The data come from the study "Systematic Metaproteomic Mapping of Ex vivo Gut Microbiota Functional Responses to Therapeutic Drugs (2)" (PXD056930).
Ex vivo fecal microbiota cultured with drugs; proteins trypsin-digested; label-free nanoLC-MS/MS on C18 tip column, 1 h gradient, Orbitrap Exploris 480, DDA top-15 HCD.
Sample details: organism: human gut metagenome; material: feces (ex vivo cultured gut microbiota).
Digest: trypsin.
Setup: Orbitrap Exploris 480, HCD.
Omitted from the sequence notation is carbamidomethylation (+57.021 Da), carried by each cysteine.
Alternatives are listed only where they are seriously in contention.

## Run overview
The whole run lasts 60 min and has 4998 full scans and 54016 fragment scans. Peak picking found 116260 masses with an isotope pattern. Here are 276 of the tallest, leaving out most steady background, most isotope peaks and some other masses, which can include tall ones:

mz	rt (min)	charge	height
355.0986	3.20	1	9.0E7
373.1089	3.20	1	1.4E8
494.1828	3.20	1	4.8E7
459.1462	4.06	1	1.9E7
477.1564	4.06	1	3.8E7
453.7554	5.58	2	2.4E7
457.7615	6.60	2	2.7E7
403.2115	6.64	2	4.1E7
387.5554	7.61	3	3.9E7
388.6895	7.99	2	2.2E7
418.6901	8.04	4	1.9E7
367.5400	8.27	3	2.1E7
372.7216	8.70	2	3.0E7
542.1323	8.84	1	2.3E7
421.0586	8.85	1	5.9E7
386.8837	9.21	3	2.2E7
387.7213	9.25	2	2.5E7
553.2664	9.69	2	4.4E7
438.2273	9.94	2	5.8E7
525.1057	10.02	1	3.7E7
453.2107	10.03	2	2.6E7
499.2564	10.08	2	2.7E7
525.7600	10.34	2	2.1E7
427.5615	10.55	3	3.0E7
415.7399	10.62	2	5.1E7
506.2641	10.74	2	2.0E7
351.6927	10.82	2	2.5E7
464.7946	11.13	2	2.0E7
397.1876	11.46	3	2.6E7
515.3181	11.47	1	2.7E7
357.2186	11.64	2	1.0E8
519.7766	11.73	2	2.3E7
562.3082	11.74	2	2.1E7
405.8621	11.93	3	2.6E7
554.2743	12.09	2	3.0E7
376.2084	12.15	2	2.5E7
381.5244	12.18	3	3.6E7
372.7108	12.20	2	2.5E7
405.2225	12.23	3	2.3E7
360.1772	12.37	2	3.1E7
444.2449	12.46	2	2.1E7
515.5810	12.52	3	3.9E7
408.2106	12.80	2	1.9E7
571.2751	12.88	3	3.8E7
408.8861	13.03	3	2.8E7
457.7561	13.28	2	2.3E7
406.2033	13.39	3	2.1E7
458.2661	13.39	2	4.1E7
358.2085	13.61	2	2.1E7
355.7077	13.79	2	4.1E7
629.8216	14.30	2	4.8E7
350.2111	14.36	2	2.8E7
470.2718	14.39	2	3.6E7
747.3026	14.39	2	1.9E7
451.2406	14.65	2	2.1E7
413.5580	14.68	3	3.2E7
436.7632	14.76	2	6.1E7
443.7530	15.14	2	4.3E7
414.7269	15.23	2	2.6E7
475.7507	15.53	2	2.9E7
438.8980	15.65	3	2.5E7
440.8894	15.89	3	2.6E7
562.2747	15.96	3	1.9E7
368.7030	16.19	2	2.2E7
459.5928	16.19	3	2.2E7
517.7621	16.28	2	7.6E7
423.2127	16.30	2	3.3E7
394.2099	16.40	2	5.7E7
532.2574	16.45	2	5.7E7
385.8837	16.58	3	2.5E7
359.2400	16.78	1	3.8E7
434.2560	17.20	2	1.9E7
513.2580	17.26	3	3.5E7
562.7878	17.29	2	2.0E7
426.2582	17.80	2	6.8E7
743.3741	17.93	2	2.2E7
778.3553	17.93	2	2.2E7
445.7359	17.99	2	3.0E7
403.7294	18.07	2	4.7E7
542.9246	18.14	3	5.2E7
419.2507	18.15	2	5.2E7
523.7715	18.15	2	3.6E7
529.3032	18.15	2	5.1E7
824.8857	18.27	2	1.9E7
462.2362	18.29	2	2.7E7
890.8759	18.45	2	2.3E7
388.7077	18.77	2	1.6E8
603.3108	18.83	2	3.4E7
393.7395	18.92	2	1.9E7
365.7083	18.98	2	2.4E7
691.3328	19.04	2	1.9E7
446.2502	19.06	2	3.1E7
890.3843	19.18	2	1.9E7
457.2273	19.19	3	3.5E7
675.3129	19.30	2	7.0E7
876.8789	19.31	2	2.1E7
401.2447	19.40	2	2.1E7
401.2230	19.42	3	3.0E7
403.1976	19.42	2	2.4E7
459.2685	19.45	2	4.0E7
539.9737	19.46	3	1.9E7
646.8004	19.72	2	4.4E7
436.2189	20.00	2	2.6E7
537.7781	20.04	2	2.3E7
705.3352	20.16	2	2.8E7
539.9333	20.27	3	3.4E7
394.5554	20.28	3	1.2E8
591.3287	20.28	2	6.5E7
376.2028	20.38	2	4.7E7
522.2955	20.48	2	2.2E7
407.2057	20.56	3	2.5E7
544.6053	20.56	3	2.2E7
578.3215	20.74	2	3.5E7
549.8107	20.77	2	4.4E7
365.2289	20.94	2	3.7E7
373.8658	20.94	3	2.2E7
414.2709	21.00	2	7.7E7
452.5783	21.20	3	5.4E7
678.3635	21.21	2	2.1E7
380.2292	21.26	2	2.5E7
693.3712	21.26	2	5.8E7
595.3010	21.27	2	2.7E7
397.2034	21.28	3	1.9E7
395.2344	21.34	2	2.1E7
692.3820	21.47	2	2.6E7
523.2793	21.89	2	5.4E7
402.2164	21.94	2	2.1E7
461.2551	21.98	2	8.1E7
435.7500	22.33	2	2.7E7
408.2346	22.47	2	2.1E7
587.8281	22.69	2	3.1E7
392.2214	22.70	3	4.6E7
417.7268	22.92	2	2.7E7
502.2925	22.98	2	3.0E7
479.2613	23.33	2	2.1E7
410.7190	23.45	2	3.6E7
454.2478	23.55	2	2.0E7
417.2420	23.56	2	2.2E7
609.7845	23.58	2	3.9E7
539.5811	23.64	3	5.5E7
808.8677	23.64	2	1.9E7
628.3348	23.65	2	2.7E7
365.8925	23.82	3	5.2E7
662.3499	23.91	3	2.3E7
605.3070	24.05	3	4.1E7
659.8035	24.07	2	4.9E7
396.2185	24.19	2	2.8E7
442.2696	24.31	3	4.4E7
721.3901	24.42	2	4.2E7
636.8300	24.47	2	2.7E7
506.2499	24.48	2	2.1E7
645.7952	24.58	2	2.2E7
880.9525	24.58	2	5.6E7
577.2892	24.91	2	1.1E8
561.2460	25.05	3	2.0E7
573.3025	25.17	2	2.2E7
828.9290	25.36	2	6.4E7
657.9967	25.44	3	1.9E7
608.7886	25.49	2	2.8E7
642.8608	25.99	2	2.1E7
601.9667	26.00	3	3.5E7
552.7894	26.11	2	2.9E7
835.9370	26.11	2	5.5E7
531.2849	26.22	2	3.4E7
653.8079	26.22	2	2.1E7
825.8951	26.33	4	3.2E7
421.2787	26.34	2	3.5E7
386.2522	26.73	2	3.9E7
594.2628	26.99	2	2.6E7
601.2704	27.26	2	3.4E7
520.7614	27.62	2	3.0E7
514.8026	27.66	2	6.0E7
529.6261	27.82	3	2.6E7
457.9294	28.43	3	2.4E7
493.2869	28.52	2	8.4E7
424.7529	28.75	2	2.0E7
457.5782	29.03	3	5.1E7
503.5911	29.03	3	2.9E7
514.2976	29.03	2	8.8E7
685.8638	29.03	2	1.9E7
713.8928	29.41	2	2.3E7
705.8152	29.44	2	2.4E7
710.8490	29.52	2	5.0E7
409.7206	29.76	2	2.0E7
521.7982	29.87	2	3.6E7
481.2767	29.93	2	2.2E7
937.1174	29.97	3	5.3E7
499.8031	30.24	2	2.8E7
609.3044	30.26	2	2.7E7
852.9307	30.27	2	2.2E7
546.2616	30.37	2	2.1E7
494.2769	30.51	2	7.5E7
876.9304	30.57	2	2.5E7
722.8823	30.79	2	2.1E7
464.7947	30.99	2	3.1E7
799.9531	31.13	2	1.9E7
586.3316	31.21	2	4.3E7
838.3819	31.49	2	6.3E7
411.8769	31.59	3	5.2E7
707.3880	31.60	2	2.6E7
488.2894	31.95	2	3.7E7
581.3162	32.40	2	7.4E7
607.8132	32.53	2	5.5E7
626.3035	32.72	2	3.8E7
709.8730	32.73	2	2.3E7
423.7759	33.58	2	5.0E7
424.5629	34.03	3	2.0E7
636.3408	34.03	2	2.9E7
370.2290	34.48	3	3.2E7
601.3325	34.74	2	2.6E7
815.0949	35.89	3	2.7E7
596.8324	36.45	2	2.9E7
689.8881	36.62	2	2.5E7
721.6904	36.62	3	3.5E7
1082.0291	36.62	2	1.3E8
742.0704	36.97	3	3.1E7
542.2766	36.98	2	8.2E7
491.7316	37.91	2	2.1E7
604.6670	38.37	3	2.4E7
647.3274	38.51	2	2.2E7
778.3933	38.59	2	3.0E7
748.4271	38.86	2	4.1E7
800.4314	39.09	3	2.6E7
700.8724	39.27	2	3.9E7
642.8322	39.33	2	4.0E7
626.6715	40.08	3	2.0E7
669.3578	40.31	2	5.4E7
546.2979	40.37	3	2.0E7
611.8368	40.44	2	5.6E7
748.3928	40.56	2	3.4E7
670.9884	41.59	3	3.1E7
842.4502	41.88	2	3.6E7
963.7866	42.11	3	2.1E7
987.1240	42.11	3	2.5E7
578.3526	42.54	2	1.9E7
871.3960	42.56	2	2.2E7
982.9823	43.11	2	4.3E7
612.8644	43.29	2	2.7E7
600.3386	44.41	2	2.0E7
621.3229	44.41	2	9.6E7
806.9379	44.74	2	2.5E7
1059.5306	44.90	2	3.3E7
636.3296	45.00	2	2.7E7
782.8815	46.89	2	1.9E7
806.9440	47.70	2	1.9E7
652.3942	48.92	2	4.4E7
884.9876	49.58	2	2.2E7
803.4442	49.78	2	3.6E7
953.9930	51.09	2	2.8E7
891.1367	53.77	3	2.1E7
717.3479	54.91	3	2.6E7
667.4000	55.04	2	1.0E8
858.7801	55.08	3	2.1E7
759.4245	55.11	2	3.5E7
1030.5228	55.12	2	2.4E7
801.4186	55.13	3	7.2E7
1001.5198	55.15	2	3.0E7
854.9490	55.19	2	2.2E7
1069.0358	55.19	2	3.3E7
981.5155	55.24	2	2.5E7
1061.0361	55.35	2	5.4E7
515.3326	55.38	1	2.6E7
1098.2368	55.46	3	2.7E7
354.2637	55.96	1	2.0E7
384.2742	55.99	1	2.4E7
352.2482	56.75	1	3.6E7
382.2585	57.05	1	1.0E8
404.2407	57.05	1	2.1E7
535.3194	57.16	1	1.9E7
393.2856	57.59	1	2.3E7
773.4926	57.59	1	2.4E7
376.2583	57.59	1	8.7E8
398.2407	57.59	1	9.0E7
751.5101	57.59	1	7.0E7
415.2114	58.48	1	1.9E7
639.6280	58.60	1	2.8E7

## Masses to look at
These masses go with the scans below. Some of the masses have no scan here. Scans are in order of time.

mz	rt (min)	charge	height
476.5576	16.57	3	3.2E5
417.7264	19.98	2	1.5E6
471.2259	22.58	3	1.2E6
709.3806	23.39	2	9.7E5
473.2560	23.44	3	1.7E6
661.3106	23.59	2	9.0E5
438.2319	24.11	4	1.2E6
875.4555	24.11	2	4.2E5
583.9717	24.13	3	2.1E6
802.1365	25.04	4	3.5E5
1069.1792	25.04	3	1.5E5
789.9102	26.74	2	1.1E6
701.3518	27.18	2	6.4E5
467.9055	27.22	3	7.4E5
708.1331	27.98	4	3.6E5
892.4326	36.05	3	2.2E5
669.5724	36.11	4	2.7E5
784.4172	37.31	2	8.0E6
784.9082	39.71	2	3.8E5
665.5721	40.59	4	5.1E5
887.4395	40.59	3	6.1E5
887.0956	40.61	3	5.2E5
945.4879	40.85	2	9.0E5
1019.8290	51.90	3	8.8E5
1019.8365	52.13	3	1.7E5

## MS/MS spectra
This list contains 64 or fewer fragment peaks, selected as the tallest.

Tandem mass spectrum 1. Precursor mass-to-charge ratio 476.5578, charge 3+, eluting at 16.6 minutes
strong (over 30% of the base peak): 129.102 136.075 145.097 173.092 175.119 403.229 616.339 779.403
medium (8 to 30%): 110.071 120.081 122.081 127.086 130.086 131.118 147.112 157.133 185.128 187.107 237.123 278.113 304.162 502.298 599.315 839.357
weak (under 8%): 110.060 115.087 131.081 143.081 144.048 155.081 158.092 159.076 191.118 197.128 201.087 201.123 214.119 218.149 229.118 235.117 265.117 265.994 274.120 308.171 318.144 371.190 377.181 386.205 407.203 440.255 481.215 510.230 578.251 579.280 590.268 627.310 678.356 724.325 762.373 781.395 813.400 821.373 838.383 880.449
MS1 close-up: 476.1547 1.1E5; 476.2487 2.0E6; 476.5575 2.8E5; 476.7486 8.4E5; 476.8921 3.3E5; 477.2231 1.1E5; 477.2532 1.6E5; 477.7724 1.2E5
Annotated peaks:
y1 175.12
y3 377.18
y6 578.25
y8 821.37
b2 185.13
b4 403.23
y1-NH3 158.09
a2 157.13
immonium F 120.08
Ranked matches:
#1 ALAFGM[Oxidation]DKGGSSDR (65%)
#2 something unlisted (35%)

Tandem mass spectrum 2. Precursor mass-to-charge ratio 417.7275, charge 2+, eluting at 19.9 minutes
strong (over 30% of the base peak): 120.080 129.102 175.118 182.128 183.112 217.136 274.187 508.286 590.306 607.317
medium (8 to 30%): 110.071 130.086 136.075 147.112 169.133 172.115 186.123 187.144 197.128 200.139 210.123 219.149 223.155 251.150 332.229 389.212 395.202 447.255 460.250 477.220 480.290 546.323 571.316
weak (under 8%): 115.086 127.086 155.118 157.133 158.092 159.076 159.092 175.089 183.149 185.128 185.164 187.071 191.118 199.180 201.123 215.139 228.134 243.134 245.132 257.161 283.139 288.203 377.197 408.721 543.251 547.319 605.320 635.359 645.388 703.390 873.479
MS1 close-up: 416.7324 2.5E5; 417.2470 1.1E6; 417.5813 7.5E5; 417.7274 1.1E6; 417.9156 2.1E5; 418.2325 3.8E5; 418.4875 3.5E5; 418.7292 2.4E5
Annotated peaks:
y1 175.12
y2 274.19
y3 389.21
y4 460.25
y5 607.32
b2 228.13
y1-NH3 158.09
y2-NH3 257.16
b2-H2O 210.12
b5-H2O 543.25
a2 200.14
precursor-H2O 2+ 408.72
immonium F 120.08
Ranked matches:
#1 QVFADVR (99%)

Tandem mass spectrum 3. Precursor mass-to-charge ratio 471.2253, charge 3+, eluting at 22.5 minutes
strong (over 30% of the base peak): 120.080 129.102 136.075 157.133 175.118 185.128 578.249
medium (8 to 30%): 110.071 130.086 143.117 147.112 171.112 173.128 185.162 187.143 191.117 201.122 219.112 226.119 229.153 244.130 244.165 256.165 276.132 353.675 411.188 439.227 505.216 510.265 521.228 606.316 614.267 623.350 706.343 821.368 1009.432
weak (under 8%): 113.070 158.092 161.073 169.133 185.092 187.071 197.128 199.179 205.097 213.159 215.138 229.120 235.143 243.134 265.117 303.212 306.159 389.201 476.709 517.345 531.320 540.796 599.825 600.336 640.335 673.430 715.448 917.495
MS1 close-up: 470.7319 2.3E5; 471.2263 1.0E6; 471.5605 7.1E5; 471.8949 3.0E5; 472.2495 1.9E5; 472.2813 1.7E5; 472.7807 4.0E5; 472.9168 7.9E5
Annotated peaks:
y1 175.12
y5 521.23
y6 578.25
y7 706.34
y7 2+ 353.68
y8 821.37
y8 2+ 411.19
y9 2+ 476.71
y10 1009.43
y10 2+ 505.22
y12 2+ 614.27
b2 185.13
b3 256.17
y1-NH3 158.09
a2 157.13
internal AF-CO 191.12
internal FG 205.10
internal AF 219.11
internal DK 244.13
internal AFG 276.13
immonium F 120.08
Ranked matches:
#1 ALAFGMDKGGSSDR (99%)

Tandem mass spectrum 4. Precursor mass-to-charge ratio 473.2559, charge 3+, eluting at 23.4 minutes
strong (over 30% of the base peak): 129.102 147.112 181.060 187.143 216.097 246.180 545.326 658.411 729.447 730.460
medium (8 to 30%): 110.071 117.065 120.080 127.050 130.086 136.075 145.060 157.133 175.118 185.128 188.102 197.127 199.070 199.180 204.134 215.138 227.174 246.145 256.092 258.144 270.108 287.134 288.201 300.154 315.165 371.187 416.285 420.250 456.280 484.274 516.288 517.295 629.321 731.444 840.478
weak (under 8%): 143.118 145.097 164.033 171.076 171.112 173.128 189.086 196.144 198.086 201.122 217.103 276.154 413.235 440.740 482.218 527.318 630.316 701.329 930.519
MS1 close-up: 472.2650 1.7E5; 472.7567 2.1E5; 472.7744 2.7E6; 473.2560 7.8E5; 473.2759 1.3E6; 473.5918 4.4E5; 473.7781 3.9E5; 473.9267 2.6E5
Annotated peaks:
y1 147.11
y2 276.15
y4 517.30
y8 930.52
y9 2+ 516.29
b2 145.06
y1-H2O 129.10
y1-NH3 130.09
y2-H2O 258.14
b2-H2O 127.05
b3-H2O 256.09
a2 117.07
Ranked matches:
#1 GSELTADKVLQEK (90%)

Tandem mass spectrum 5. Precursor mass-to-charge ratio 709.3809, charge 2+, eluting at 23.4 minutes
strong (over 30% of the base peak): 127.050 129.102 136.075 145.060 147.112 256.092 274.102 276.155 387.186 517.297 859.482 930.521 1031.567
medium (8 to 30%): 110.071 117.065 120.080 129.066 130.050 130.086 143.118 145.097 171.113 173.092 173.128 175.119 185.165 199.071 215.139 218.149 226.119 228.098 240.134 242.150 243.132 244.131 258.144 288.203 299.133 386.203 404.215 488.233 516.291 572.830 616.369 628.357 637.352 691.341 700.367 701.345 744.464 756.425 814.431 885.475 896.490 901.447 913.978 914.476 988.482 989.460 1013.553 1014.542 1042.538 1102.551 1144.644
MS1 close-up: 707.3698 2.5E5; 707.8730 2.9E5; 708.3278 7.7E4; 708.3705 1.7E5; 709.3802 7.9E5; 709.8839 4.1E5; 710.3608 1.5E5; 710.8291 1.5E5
Same neutral mass as scan 4, at another charge and at about the same time. The peaks in common include scan 4's b2, y1, y2, y4, y8 and y9 2+.
Annotated peaks:
y1 147.11
y2 276.16
y3 404.22
y4 517.30
y5 616.37
y6 744.46
y7 859.48
y8 930.52
y9 1031.57
y9 2+ 516.29
y10 1144.64
y10 2+ 572.83
y11 2+ 637.35
b2 145.06
b3 274.10
b4 387.19
b5 488.23
b10 1014.54
y1-H2O 129.10
y1-NH3 130.09
y2-H2O 258.14
y3-H2O 386.20
y9-H2O 1013.55
b2-H2O 127.05
b3-H2O 256.09
a2 117.07
precursor-H2O 2+ 700.37
internal TA-CO 145.10
internal TA 173.09
internal LT 215.14
internal LQ 242.15
internal EL 243.13
internal DK 244.13
Ranked matches:
#1 GSELTADKVLQEK (99%)

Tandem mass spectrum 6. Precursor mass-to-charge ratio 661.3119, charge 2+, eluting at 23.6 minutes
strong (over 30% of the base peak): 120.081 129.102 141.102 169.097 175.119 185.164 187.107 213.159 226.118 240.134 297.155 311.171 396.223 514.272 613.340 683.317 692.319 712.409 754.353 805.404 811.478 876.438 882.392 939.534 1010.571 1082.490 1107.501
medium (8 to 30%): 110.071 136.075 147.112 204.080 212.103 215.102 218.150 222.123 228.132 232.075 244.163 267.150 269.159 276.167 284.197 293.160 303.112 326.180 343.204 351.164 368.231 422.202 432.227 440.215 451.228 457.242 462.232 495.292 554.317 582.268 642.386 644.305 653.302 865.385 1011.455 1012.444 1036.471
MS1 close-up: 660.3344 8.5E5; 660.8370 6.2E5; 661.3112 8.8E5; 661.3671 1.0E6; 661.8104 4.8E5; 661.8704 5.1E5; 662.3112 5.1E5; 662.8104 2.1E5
Annotated peaks:
y1 175.12
y3 451.23
y4 582.27
y5 683.32
y6 754.35
y8 1011.46
y9 1082.49
b2 240.13
b3 311.17
b4 440.22
y7-NH3 865.39
b2-H2O 222.12
b3-H2O 293.16
b4-H2O 422.20
internal KAEQ 457.24
immonium F 120.08
Ranked matches:
#1 [Gln->pyro-Glu]-QKAEQATMFER (99%)
Probably mixed in: LVACALTEGETR, 2+, precursor 660.33. Ions: b2 213.16, y2 276.17, b3 284.20, y4 462.23, y6 692.32, y7 805.40, y8 876.44, y9 1036.47, y10 1107.50

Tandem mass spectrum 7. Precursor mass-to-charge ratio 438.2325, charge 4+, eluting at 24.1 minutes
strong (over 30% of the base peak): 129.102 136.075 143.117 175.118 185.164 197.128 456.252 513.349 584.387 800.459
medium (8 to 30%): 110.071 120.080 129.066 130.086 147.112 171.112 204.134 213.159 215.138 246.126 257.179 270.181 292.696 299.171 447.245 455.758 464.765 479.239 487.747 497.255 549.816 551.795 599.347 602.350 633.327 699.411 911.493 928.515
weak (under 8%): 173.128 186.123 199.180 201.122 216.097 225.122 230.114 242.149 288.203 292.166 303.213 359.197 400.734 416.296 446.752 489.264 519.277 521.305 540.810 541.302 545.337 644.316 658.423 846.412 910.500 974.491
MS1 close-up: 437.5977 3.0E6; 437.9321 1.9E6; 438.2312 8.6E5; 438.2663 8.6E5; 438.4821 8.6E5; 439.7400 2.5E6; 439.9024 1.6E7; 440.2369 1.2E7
Annotated peaks:
y1 147.11
y2 204.13
y6 2+ 359.20
y8 974.49
y8 2+ 487.75
y9 2+ 551.80
y10 2+ 633.33
y1-H2O 129.10
y1-NH3 130.09
y2-H2O 186.12
y8-NH3 2+ 479.24
b2-H2O 225.12
a2 215.14
immonium Y 136.08
Ranked matches:
#1 EIEIYKQELRDEGK (90%)

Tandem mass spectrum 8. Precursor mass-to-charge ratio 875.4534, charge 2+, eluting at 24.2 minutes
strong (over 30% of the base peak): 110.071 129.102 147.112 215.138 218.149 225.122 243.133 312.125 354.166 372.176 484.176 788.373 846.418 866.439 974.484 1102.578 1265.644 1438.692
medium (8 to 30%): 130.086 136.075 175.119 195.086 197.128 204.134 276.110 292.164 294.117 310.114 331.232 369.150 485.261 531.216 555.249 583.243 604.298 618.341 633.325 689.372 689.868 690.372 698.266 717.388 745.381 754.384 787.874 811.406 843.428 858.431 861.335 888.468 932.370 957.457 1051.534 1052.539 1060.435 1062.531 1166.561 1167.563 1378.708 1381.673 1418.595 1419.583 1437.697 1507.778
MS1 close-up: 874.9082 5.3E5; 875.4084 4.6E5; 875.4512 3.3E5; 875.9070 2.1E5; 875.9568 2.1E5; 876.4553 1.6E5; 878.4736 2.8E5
Same neutral mass as scan 7, in a different charge state and at about the same time. Shared peaks include that scan's y1, y2, y8 and y10 2+.
Annotated peaks:
y1 147.11
y2 204.13
y5 604.30
y6 717.39
y7 846.42
y8 974.48
y9 1102.58
y10 1265.64
y10 2+ 633.33
y11 1378.71
y11 2+ 689.87
y12 1507.78
y12 2+ 754.38
b2 243.13
b3 372.18
b4 485.26
y1-H2O 129.10
y1-NH3 130.09
y8-NH3 957.46
y12-H2O 2+ 745.38
b2-H2O 225.12
b3-H2O 354.17
a2 215.14
precursor-H2O 2+ 866.44
internal YK 292.16
immonium Y 136.08
y11 2+ M+1 690.37
Ranked matches:
#1 EIEIYKQELRDEGK (99%)
Probably mixed in: SSHGDVDYAQASAELAK, 2+, precursor 874.91. Ions: y2 218.15, y3 331.23, b4 369.15, b5 484.18, b6 583.24, y6 618.34, b7 698.27, b8 861.34, b9 932.37, y10 1051.53, b10 1060.44, y11 1166.56

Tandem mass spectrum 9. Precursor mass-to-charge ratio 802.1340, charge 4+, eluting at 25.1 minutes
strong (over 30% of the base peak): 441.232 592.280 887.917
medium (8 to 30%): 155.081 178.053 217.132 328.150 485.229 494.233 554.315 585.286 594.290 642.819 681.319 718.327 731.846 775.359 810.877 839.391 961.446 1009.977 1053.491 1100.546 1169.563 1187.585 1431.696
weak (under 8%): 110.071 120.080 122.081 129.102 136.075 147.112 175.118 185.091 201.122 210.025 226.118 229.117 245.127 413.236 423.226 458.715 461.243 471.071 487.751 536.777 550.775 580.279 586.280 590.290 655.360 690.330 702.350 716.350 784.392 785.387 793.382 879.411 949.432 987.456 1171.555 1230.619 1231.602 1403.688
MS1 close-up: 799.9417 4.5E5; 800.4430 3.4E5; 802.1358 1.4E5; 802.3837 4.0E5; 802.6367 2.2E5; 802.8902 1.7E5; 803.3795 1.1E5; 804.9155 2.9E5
Annotated peaks:
y1 175.12
y5 461.24
y6 590.29
y9 2+ 487.75
y14 2+ 681.32
y15 2+ 731.85
y16 2+ 775.36
y17 2+ 810.88
y18 2+ 839.39
y19 2+ 887.92
y19 3+ 592.28
y20 2+ 961.45
y21 2+ 1009.98
y22 2+ 1053.49
b2 229.12
b6 718.33
b8 2+ 458.72
b9 987.46
b9 2+ 494.23
b10 1100.55
b10 2+ 550.78
b11 1187.59
b11 2+ 594.29
b12 2+ 642.82
b13 1431.70
b13 2+ 716.35
b15 2+ 793.38
y19-NH3 2+ 879.41
b9-H2O 2+ 485.23
b11-H2O 1169.56
b11-H2O 2+ 585.29
b15-H2O 2+ 784.39
a2 201.12
a6 690.33
internal PG 155.08
internal SP 185.09
internal PF-CO 217.13
internal PGA 226.12
internal PF 245.13
immonium H 110.07
immonium F 120.08
Ranked matches:
#1 VETHNHPTAISPFPGASTGSGGEIRDEGATGR (99%)

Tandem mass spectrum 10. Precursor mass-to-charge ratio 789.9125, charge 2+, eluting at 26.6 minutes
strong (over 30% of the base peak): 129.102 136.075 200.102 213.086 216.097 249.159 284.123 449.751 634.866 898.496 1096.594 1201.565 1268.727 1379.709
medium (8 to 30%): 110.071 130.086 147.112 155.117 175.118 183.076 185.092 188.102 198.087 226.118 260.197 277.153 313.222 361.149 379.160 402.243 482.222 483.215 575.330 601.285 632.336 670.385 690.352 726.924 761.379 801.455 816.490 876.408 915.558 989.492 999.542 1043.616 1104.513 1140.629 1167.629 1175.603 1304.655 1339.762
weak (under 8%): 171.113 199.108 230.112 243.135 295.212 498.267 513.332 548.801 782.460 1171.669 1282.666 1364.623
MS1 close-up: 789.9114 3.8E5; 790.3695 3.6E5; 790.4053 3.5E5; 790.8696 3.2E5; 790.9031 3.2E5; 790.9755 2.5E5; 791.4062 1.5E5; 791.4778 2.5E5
Annotated peaks:
y1 175.12
y8 898.50
y8 2+ 449.75
y9 999.54
y10 1096.59
y10 2+ 548.80
y11 1167.63
y12 1282.67
y13 1379.71
y13 2+ 690.35
b2 200.10
b5 483.22
b2-NH3 183.08
internal PDA 284.12
internal PDAPT 482.22
Ranked matches:
#1 AQPDAPTPPSSELIR (99%)
Probably mixed in: NTYPDLDETEGVAR, 2+, precursor 790.37. Ions: b2 216.10, b3 379.16, y4 402.24, y6 632.34, y7 761.38, y9 989.49, y10 1104.51, y11 1201.57, y12 1364.62

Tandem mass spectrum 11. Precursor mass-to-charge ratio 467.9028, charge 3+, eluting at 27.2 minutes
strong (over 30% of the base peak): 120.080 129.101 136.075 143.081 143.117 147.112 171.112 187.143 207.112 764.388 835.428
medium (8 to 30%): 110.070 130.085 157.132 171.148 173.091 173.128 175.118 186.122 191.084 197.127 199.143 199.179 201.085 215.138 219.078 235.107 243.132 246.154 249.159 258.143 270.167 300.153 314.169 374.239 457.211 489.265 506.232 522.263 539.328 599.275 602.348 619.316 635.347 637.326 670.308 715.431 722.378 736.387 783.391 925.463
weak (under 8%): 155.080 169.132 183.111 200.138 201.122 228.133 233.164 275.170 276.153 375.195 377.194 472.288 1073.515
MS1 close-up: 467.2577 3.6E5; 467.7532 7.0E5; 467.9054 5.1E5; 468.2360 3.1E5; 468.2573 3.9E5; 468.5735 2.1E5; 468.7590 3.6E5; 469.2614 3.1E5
Annotated peaks:
y1 147.11
y2 276.15
y5 599.28
y6 670.31
y7 783.39
y9 925.46
b2 235.11
b6 619.32
y1-H2O 129.10
y1-NH3 130.09
y2-H2O 258.14
a2 207.11
internal IEA 314.17
immonium H 110.07
immonium Y 136.08
Ranked matches:
#1 AYIEAAIAHADEK (99%)
Probably mixed in: VAELFEAR, 2+, precursor 467.75. Ions: b2 171.11, y1 175.12, y2 246.15, b3 300.15, y3 375.20, y4 522.26, y5 635.35, y6 764.39, y7 835.43

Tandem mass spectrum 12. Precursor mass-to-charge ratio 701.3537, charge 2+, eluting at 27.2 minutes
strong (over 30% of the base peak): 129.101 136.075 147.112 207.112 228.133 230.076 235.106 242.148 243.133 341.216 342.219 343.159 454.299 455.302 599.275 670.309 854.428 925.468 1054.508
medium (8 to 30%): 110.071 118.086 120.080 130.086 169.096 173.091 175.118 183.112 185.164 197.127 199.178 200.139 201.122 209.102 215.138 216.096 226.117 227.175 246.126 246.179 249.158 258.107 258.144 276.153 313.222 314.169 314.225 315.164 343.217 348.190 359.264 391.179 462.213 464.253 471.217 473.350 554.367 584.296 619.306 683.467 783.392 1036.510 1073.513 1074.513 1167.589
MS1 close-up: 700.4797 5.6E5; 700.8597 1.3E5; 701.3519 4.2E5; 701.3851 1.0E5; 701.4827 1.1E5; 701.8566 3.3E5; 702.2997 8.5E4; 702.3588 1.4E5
The same neutral mass as scan 11, at another charge and at about the same time. Shared peaks include scan 11's b2, b6, y1, y2, y5, y6, y7 and y9.
Annotated peaks:
y1 147.11
y2 276.15
y3 391.18
y4 462.21
y5 599.28
y6 670.31
y7 783.39
y8 854.43
y9 925.47
y10 1054.51
y11 1167.59
y11 2+ 584.30
b2 235.11
b3 348.19
b6 619.31
y1-H2O 129.10
y1-NH3 130.09
y2-H2O 258.14
y10-H2O 1036.51
a2 207.11
internal AH 209.10
internal IE-CO 215.14
internal IE 243.13
internal IEA 314.17
immonium H 110.07
immonium Y 136.08
Ranked matches:
#1 AYIEAAIAHADEK (99%)

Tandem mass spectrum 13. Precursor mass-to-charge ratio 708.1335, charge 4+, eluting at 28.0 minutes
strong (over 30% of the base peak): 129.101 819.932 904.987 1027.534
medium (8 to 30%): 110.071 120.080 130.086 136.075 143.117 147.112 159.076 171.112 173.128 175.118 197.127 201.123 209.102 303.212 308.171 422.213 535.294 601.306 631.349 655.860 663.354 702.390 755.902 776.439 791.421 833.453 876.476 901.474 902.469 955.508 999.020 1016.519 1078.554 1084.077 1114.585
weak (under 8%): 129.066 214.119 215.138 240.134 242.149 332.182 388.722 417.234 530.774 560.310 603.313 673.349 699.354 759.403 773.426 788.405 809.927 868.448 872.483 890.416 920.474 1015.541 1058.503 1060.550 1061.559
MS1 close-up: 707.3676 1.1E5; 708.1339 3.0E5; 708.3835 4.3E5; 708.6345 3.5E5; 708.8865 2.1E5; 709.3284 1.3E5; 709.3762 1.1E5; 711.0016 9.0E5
Annotated peaks:
y1 175.12
y2 303.21
y4 560.31
y5 631.35
y6 702.39
y7 773.43
y9 901.47
y15 2+ 755.90
y16 2+ 791.42
y17 2+ 819.93
y18 2+ 876.48
y19 2+ 904.99
y20 2+ 955.51
y21 2+ 999.02
y22 2+ 1027.53
y23 2+ 1084.08
b2 209.10
b3 308.17
b4 422.21
b5 535.29
b6 663.35
b6 2+ 332.18
b7 776.44
b7 2+ 388.72
b8 833.45
b8 2+ 417.23
b11 1078.55
b7-NH3 759.40
b9-H2O 902.47
b11-H2O 1060.55
b11-H2O 2+ 530.77
internal GA 129.07
internal LG-CO 143.12
internal TG 159.08
internal LG 171.11
internal VN 214.12
internal IQ 242.15
immonium H 110.07
b11-H2O M+1 1061.56
Ranked matches:
#1 AHVNIQLGSTGLGAGARPEVGAAAAQEKR (99%)

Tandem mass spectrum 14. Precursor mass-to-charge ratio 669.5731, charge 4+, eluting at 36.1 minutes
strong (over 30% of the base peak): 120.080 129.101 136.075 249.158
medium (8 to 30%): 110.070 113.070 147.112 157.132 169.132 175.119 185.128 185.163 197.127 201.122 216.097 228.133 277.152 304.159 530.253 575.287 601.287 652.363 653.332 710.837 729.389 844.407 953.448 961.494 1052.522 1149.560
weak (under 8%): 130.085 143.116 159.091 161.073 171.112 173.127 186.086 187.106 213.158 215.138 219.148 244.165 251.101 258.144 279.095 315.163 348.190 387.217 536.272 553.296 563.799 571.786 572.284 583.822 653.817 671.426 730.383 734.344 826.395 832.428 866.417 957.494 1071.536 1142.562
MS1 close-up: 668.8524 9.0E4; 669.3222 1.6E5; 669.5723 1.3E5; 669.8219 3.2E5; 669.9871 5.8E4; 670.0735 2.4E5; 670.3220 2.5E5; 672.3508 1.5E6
Annotated peaks:
y1 175.12
y2 304.16
y4 530.25
y5 601.29
y6 729.39
y7 844.41
y8 957.49
y9 1071.54
y9 2+ 536.27
y10 1142.56
y10 2+ 571.79
y11 2+ 653.33
y12 2+ 710.84
b2 277.15
b3 348.19
b9 961.49
y7-H2O 826.40
a2 249.16
internal LA-CO 157.13
internal LA 185.13
internal AN 186.09
internal NI 228.13
internal DY-CO 251.10
internal DY 279.10
internal DKA 315.16
immonium F 120.08
immonium Y 136.08
y10 2+ M+1 572.28
Ranked matches:
#1 YLALKGDAEFM[Oxidation]DYANIDKAPEER (99%)

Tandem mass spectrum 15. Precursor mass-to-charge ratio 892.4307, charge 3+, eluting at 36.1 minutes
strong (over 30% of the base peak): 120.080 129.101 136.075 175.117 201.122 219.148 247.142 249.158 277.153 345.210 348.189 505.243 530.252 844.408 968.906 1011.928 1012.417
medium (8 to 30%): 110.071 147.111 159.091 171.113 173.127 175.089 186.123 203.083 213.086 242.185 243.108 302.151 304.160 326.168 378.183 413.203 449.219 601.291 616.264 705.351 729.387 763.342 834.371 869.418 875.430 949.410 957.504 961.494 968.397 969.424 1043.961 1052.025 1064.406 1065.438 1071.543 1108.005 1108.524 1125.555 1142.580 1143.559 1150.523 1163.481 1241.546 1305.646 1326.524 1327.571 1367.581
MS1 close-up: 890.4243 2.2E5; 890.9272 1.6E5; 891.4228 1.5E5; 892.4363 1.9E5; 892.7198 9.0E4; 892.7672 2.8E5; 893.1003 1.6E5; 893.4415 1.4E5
The same neutral mass as scan 14, at another charge and at about the same time. The peaks in common include scan 14's y2, y4, y5, y6, y7, y8, y9 and y10.
Annotated peaks:
y1 175.12
y2 304.16
y4 530.25
y5 601.29
y6 729.39
y7 844.41
y8 957.50
y9 1071.54
y10 1142.58
y11 1305.65
y18 2+ 1043.96
y19 2+ 1108.01
b2 277.15
b3 348.19
b9 961.49
y10-NH3 1125.56
y16-NH3 2+ 949.41
a2 249.16
immonium F 120.08
immonium Y 136.08
Ranked matches:
#1 YLALKGDAEFM[Oxidation]DYANIDKAPEER (99%)

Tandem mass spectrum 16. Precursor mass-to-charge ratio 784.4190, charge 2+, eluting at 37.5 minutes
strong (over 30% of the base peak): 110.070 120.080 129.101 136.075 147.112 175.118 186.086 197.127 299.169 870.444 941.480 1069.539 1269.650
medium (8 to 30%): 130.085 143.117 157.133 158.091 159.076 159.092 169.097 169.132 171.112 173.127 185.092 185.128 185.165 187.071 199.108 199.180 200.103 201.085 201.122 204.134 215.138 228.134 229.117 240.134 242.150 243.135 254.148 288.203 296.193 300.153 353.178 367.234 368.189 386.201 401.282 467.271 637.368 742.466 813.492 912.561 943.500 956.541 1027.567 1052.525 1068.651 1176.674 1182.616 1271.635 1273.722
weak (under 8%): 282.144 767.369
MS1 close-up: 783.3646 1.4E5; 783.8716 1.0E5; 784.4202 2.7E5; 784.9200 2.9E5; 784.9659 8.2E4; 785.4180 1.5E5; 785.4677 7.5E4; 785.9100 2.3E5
Annotated peaks:
y1 175.12
y2 288.20
y3 401.28
y7 870.44
y8 941.48
y9 1069.54
y10 1182.62
y11 1269.65
b2 186.09
b3 299.17
b4 386.20
b10 1052.53
b3-NH3 282.14
b4-H2O 368.19
a2 158.09
Ranked matches:
#1 NALSLQAPCPDIIR (99%)

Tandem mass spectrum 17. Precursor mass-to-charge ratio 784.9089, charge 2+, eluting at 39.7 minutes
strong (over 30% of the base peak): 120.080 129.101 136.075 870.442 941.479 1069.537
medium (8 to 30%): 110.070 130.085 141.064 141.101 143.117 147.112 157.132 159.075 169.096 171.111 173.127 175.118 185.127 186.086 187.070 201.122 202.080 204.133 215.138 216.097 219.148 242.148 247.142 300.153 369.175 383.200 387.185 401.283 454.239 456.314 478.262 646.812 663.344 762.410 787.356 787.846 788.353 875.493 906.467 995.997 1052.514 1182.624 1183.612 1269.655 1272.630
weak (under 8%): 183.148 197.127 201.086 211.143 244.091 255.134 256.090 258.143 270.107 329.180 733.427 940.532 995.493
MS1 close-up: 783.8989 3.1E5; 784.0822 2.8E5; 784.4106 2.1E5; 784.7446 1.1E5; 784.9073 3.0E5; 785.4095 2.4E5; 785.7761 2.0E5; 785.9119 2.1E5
Against scan 16, this peptide measures about 0.98 Da heavier. Shared peaks include that scan's y1, y3, y7, y8, y9, y10 and y11. Moved by the same mass: that scan's b2 to 187.07, b3 to 300.15, b4 to 387.19.
Annotated peaks:
y1 175.12
y3 401.28
y7 870.44
y8 941.48
y9 1069.54
y10 1182.62
y11 1269.66
b2 187.07
b3 300.15
b4 387.19
y9-NH3 1052.51
b4-H2O 369.18
a2 159.08
internal SLQ 329.18
Ranked matches:
#1 N[Deamidated]ALSLQAPCPDIIR (95%)

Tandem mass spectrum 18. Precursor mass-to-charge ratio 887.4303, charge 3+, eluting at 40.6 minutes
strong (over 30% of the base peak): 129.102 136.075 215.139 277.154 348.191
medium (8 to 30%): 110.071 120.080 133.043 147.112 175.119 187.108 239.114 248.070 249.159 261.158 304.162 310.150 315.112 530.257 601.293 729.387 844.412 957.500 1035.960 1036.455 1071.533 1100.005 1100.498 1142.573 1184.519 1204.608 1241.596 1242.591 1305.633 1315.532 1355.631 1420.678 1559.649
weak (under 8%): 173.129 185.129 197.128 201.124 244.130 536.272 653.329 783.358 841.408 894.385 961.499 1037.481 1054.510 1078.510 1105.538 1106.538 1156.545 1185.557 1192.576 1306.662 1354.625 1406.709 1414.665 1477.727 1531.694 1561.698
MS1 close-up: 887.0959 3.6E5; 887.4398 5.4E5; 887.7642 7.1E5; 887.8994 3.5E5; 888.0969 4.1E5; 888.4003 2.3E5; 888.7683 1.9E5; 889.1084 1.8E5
Annotated peaks:
y1 175.12
y2 304.16
y4 530.26
y5 601.29
y6 729.39
y7 844.41
y8 957.50
y9 1071.53
y9 2+ 536.27
y10 1142.57
y11 1305.63
y11 2+ 653.33
y12 1420.68
y18 2+ 1035.96
y19 2+ 1100.01
y20 2+ 1156.55
b2 277.15
b3 348.19
b9 961.50
b12 1354.63
y9-NH3 1054.51
b20-NH3 2+ 1105.54
a2 249.16
internal LA 185.13
internal DK 244.13
immonium F 120.08
immonium Y 136.08
y18 2+ M+1 1036.46
y19 2+ M+1 1100.50
b12 M+1 1355.63
Ranked matches:
#1 YLALKGDAEFMDYANIDKAPEER picked at isotope +1 (99%)

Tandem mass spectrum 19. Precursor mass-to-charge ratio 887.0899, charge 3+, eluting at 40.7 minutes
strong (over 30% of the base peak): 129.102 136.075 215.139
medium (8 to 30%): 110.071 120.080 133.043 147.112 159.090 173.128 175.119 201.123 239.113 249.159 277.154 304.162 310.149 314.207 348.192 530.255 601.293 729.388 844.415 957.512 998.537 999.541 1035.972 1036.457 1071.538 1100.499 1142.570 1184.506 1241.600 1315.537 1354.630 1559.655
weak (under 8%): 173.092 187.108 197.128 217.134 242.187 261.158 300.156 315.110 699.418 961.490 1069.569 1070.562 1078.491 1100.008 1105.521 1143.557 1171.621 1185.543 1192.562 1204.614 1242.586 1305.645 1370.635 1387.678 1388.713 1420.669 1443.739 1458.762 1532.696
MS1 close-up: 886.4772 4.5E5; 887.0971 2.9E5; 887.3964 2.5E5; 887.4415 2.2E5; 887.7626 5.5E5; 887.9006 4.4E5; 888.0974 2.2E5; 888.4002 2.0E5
Against scan 14, this peptide measures about 16.02 Da lighter. Recurring here: that scan's y2, y4, y5, y6, y7, y8, y9 and y10.
Annotated peaks:
y1 175.12
y2 304.16
y4 530.26
y5 601.29
y6 729.39
y7 844.42
y8 957.51
y9 1071.54
y10 1142.57
y11 1305.65
y12 1420.67
y18 2+ 1035.97
y19 2+ 1100.01
b2 277.15
b3 348.19
b9 961.49
b12 1354.63
b20-NH3 2+ 1105.52
a2 249.16
immonium F 120.08
immonium Y 136.08
Ranked matches:
#1 YLALKGDAEFMDYANIDKAPEER (90%)

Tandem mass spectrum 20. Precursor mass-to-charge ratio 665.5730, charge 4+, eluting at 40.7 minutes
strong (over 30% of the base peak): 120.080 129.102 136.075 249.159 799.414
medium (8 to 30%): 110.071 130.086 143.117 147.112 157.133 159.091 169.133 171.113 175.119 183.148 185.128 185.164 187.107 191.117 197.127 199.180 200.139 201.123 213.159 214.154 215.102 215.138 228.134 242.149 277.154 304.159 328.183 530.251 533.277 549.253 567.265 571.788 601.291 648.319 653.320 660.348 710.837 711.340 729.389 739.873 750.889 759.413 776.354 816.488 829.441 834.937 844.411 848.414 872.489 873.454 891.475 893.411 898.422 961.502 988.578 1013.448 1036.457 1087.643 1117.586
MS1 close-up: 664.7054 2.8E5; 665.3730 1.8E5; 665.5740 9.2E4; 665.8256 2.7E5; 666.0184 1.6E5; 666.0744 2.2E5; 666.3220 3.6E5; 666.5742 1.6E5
Same neutral mass as scan 19, at another charge and at about the same time. The peaks in common include that scan's b2, b9, y1, y2, y4, y5, y6 and y7.
Annotated peaks:
y1 175.12
y2 304.16
y4 530.25
y5 601.29
y6 729.39
y7 844.41
y10 2+ 571.79
y11 2+ 653.32
y12 2+ 710.84
y13 2+ 776.35
b2 277.15
b9 961.50
a2 249.16
immonium F 120.08
immonium Y 136.08
y12 2+ M+1 711.34
Ranked matches:
#1 YLALKGDAEFMDYANIDKAPEER (99%)

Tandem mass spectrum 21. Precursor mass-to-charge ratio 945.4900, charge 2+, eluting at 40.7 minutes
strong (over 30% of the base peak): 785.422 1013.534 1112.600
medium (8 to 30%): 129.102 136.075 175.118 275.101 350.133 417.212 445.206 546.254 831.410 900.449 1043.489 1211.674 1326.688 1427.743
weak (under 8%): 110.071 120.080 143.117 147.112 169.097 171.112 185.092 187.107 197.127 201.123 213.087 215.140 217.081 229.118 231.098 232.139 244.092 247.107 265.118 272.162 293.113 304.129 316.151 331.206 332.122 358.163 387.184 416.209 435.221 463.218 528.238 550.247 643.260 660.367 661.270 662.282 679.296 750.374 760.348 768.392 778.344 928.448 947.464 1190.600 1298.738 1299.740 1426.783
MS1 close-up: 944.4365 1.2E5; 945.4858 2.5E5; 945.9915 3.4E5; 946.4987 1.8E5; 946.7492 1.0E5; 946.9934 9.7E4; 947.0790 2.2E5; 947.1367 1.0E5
Annotated peaks:
y1 175.12
y2 232.14
y3 331.21
y8 785.42
y9 900.45
y10 1013.53
y11 1112.60
y12 1211.67
y13 1326.69
y14 1427.74
b2 293.11
b3 350.13
b4 463.22
b6 679.30
y8-NH3 768.39
b2-H2O 275.10
b3-H2O 332.12
b4-H2O 445.21
b5-H2O 546.25
b7-H2O 760.35
a2 265.12
a4 435.22
internal GL-CO 143.12
internal GL 171.11
internal PS 185.09
internal LT-H2O 197.13
internal ID-CO 201.12
internal DP 213.09
internal LT 215.14
internal TD 217.08
internal ID 229.12
internal GLT 272.16
internal TDV 316.15
internal GLTD 387.18
immonium Y 136.08
Ranked matches:
#1 EYGLTDVVIDPSGNVVGR (90%)

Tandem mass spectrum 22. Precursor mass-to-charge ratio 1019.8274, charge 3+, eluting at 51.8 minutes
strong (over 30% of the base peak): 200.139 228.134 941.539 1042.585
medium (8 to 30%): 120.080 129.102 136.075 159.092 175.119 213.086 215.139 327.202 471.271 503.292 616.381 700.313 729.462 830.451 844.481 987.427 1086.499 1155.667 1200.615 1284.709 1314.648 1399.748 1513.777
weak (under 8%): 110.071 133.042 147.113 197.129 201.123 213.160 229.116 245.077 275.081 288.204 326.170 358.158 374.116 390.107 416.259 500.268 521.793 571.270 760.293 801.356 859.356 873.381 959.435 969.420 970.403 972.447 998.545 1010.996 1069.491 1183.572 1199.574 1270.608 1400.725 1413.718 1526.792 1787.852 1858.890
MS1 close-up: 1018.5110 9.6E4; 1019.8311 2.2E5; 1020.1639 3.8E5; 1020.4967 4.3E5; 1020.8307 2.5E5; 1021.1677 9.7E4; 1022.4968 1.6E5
Annotated peaks:
y1 175.12
y2 288.20
y3 416.26
y4 503.29
y5 616.38
y6 729.46
y7 844.48
y8 941.54
y8 2+ 471.27
y9 1042.59
y9 2+ 521.79
y10 1155.67
y11 1284.71
y12 1399.75
y13 1513.78
y15 1787.85
y16 1858.89
b2 228.13
b3 327.20
b5 571.27
b6 700.31
b7 801.36
b9 987.43
b10 1086.50
b11 1199.57
b12 1270.61
b9-H2O 969.42
b9-NH3 970.40
a2 200.14
a9 959.44
internal IT-H2O 197.13
internal LS 201.12
internal PD 213.09
internal IV 213.16
internal IT 215.14
internal EV 229.12
internal DE 245.08
internal NC 275.08
internal PDL 326.17
internal DEI 358.16
internal DEE 374.12
internal CND 390.11
immonium C(cam) 133.04
Ranked matches:
#1 NIVDEETGEVIANCNDEITPDLLSQLR (99%)

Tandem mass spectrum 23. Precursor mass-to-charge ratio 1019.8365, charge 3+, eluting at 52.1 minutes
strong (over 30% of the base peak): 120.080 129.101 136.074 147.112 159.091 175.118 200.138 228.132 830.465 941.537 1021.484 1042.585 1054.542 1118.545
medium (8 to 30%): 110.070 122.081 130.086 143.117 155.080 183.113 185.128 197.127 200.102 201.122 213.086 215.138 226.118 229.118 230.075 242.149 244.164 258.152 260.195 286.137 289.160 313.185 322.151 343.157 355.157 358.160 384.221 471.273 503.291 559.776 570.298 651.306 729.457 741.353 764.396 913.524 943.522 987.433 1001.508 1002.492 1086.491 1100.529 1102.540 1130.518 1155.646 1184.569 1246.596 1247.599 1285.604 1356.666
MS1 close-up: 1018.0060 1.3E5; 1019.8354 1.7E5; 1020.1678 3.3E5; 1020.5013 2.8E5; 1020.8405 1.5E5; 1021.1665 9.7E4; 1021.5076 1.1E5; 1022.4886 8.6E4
The same precursor as scan 22 and at about the same time. The peaks in common include that scan's b2, b10, y1, y4, y6, y8, y8 2+ and y9.
Annotated peaks:
y1 175.12
y4 503.29
y6 729.46
y8 941.54
y8 2+ 471.27
y9 1042.59
b2 228.13
b10 1086.49
a2 200.14
internal GEV 286.14
internal DEI 358.16
Ranked matches:
#1 NIVDEETGEVIANCNDEITPDLLSQLR (90%)

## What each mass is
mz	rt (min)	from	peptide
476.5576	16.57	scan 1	ALAFGM[Oxidation]DKGGSSDR (uncertain)
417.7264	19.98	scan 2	QVFADVR
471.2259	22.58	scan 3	ALAFGMDKGGSSDR
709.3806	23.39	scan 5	GSELTADKVLQEK
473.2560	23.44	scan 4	GSELTADKVLQEK
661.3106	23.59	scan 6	[Gln->pyro-Glu]-QKAEQATMFER
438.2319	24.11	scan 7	EIEIYKQELRDEGK
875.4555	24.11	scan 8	EIEIYKQELRDEGK
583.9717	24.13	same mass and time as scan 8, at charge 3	EIEIYKQELRDEGK
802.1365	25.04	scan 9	VETHNHPTAISPFPGASTGSGGEIRDEGATGR
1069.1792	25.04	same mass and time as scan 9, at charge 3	VETHNHPTAISPFPGASTGSGGEIRDEGATGR
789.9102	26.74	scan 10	AQPDAPTPPSSELIR
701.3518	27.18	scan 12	AYIEAAIAHADEK
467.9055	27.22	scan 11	AYIEAAIAHADEK
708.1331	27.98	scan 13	AHVNIQLGSTGLGAGARPEVGAAAAQEKR
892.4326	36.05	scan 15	YLALKGDAEFM[Oxidation]DYANIDKAPEER
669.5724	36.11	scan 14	YLALKGDAEFM[Oxidation]DYANIDKAPEER
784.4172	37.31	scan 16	NALSLQAPCPDIIR
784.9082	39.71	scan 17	N[Deamidated]ALSLQAPCPDIIR
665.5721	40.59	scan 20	YLALKGDAEFMDYANIDKAPEER
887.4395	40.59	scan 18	YLALKGDAEFMDYANIDKAPEER picked at isotope +1
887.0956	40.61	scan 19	YLALKGDAEFMDYANIDKAPEER
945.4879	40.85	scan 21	EYGLTDVVIDPSGNVVGR
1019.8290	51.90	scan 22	NIVDEETGEVIANCNDEITPDLLSQLR
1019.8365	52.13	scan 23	NIVDEETGEVIANCNDEITPDLLSQLR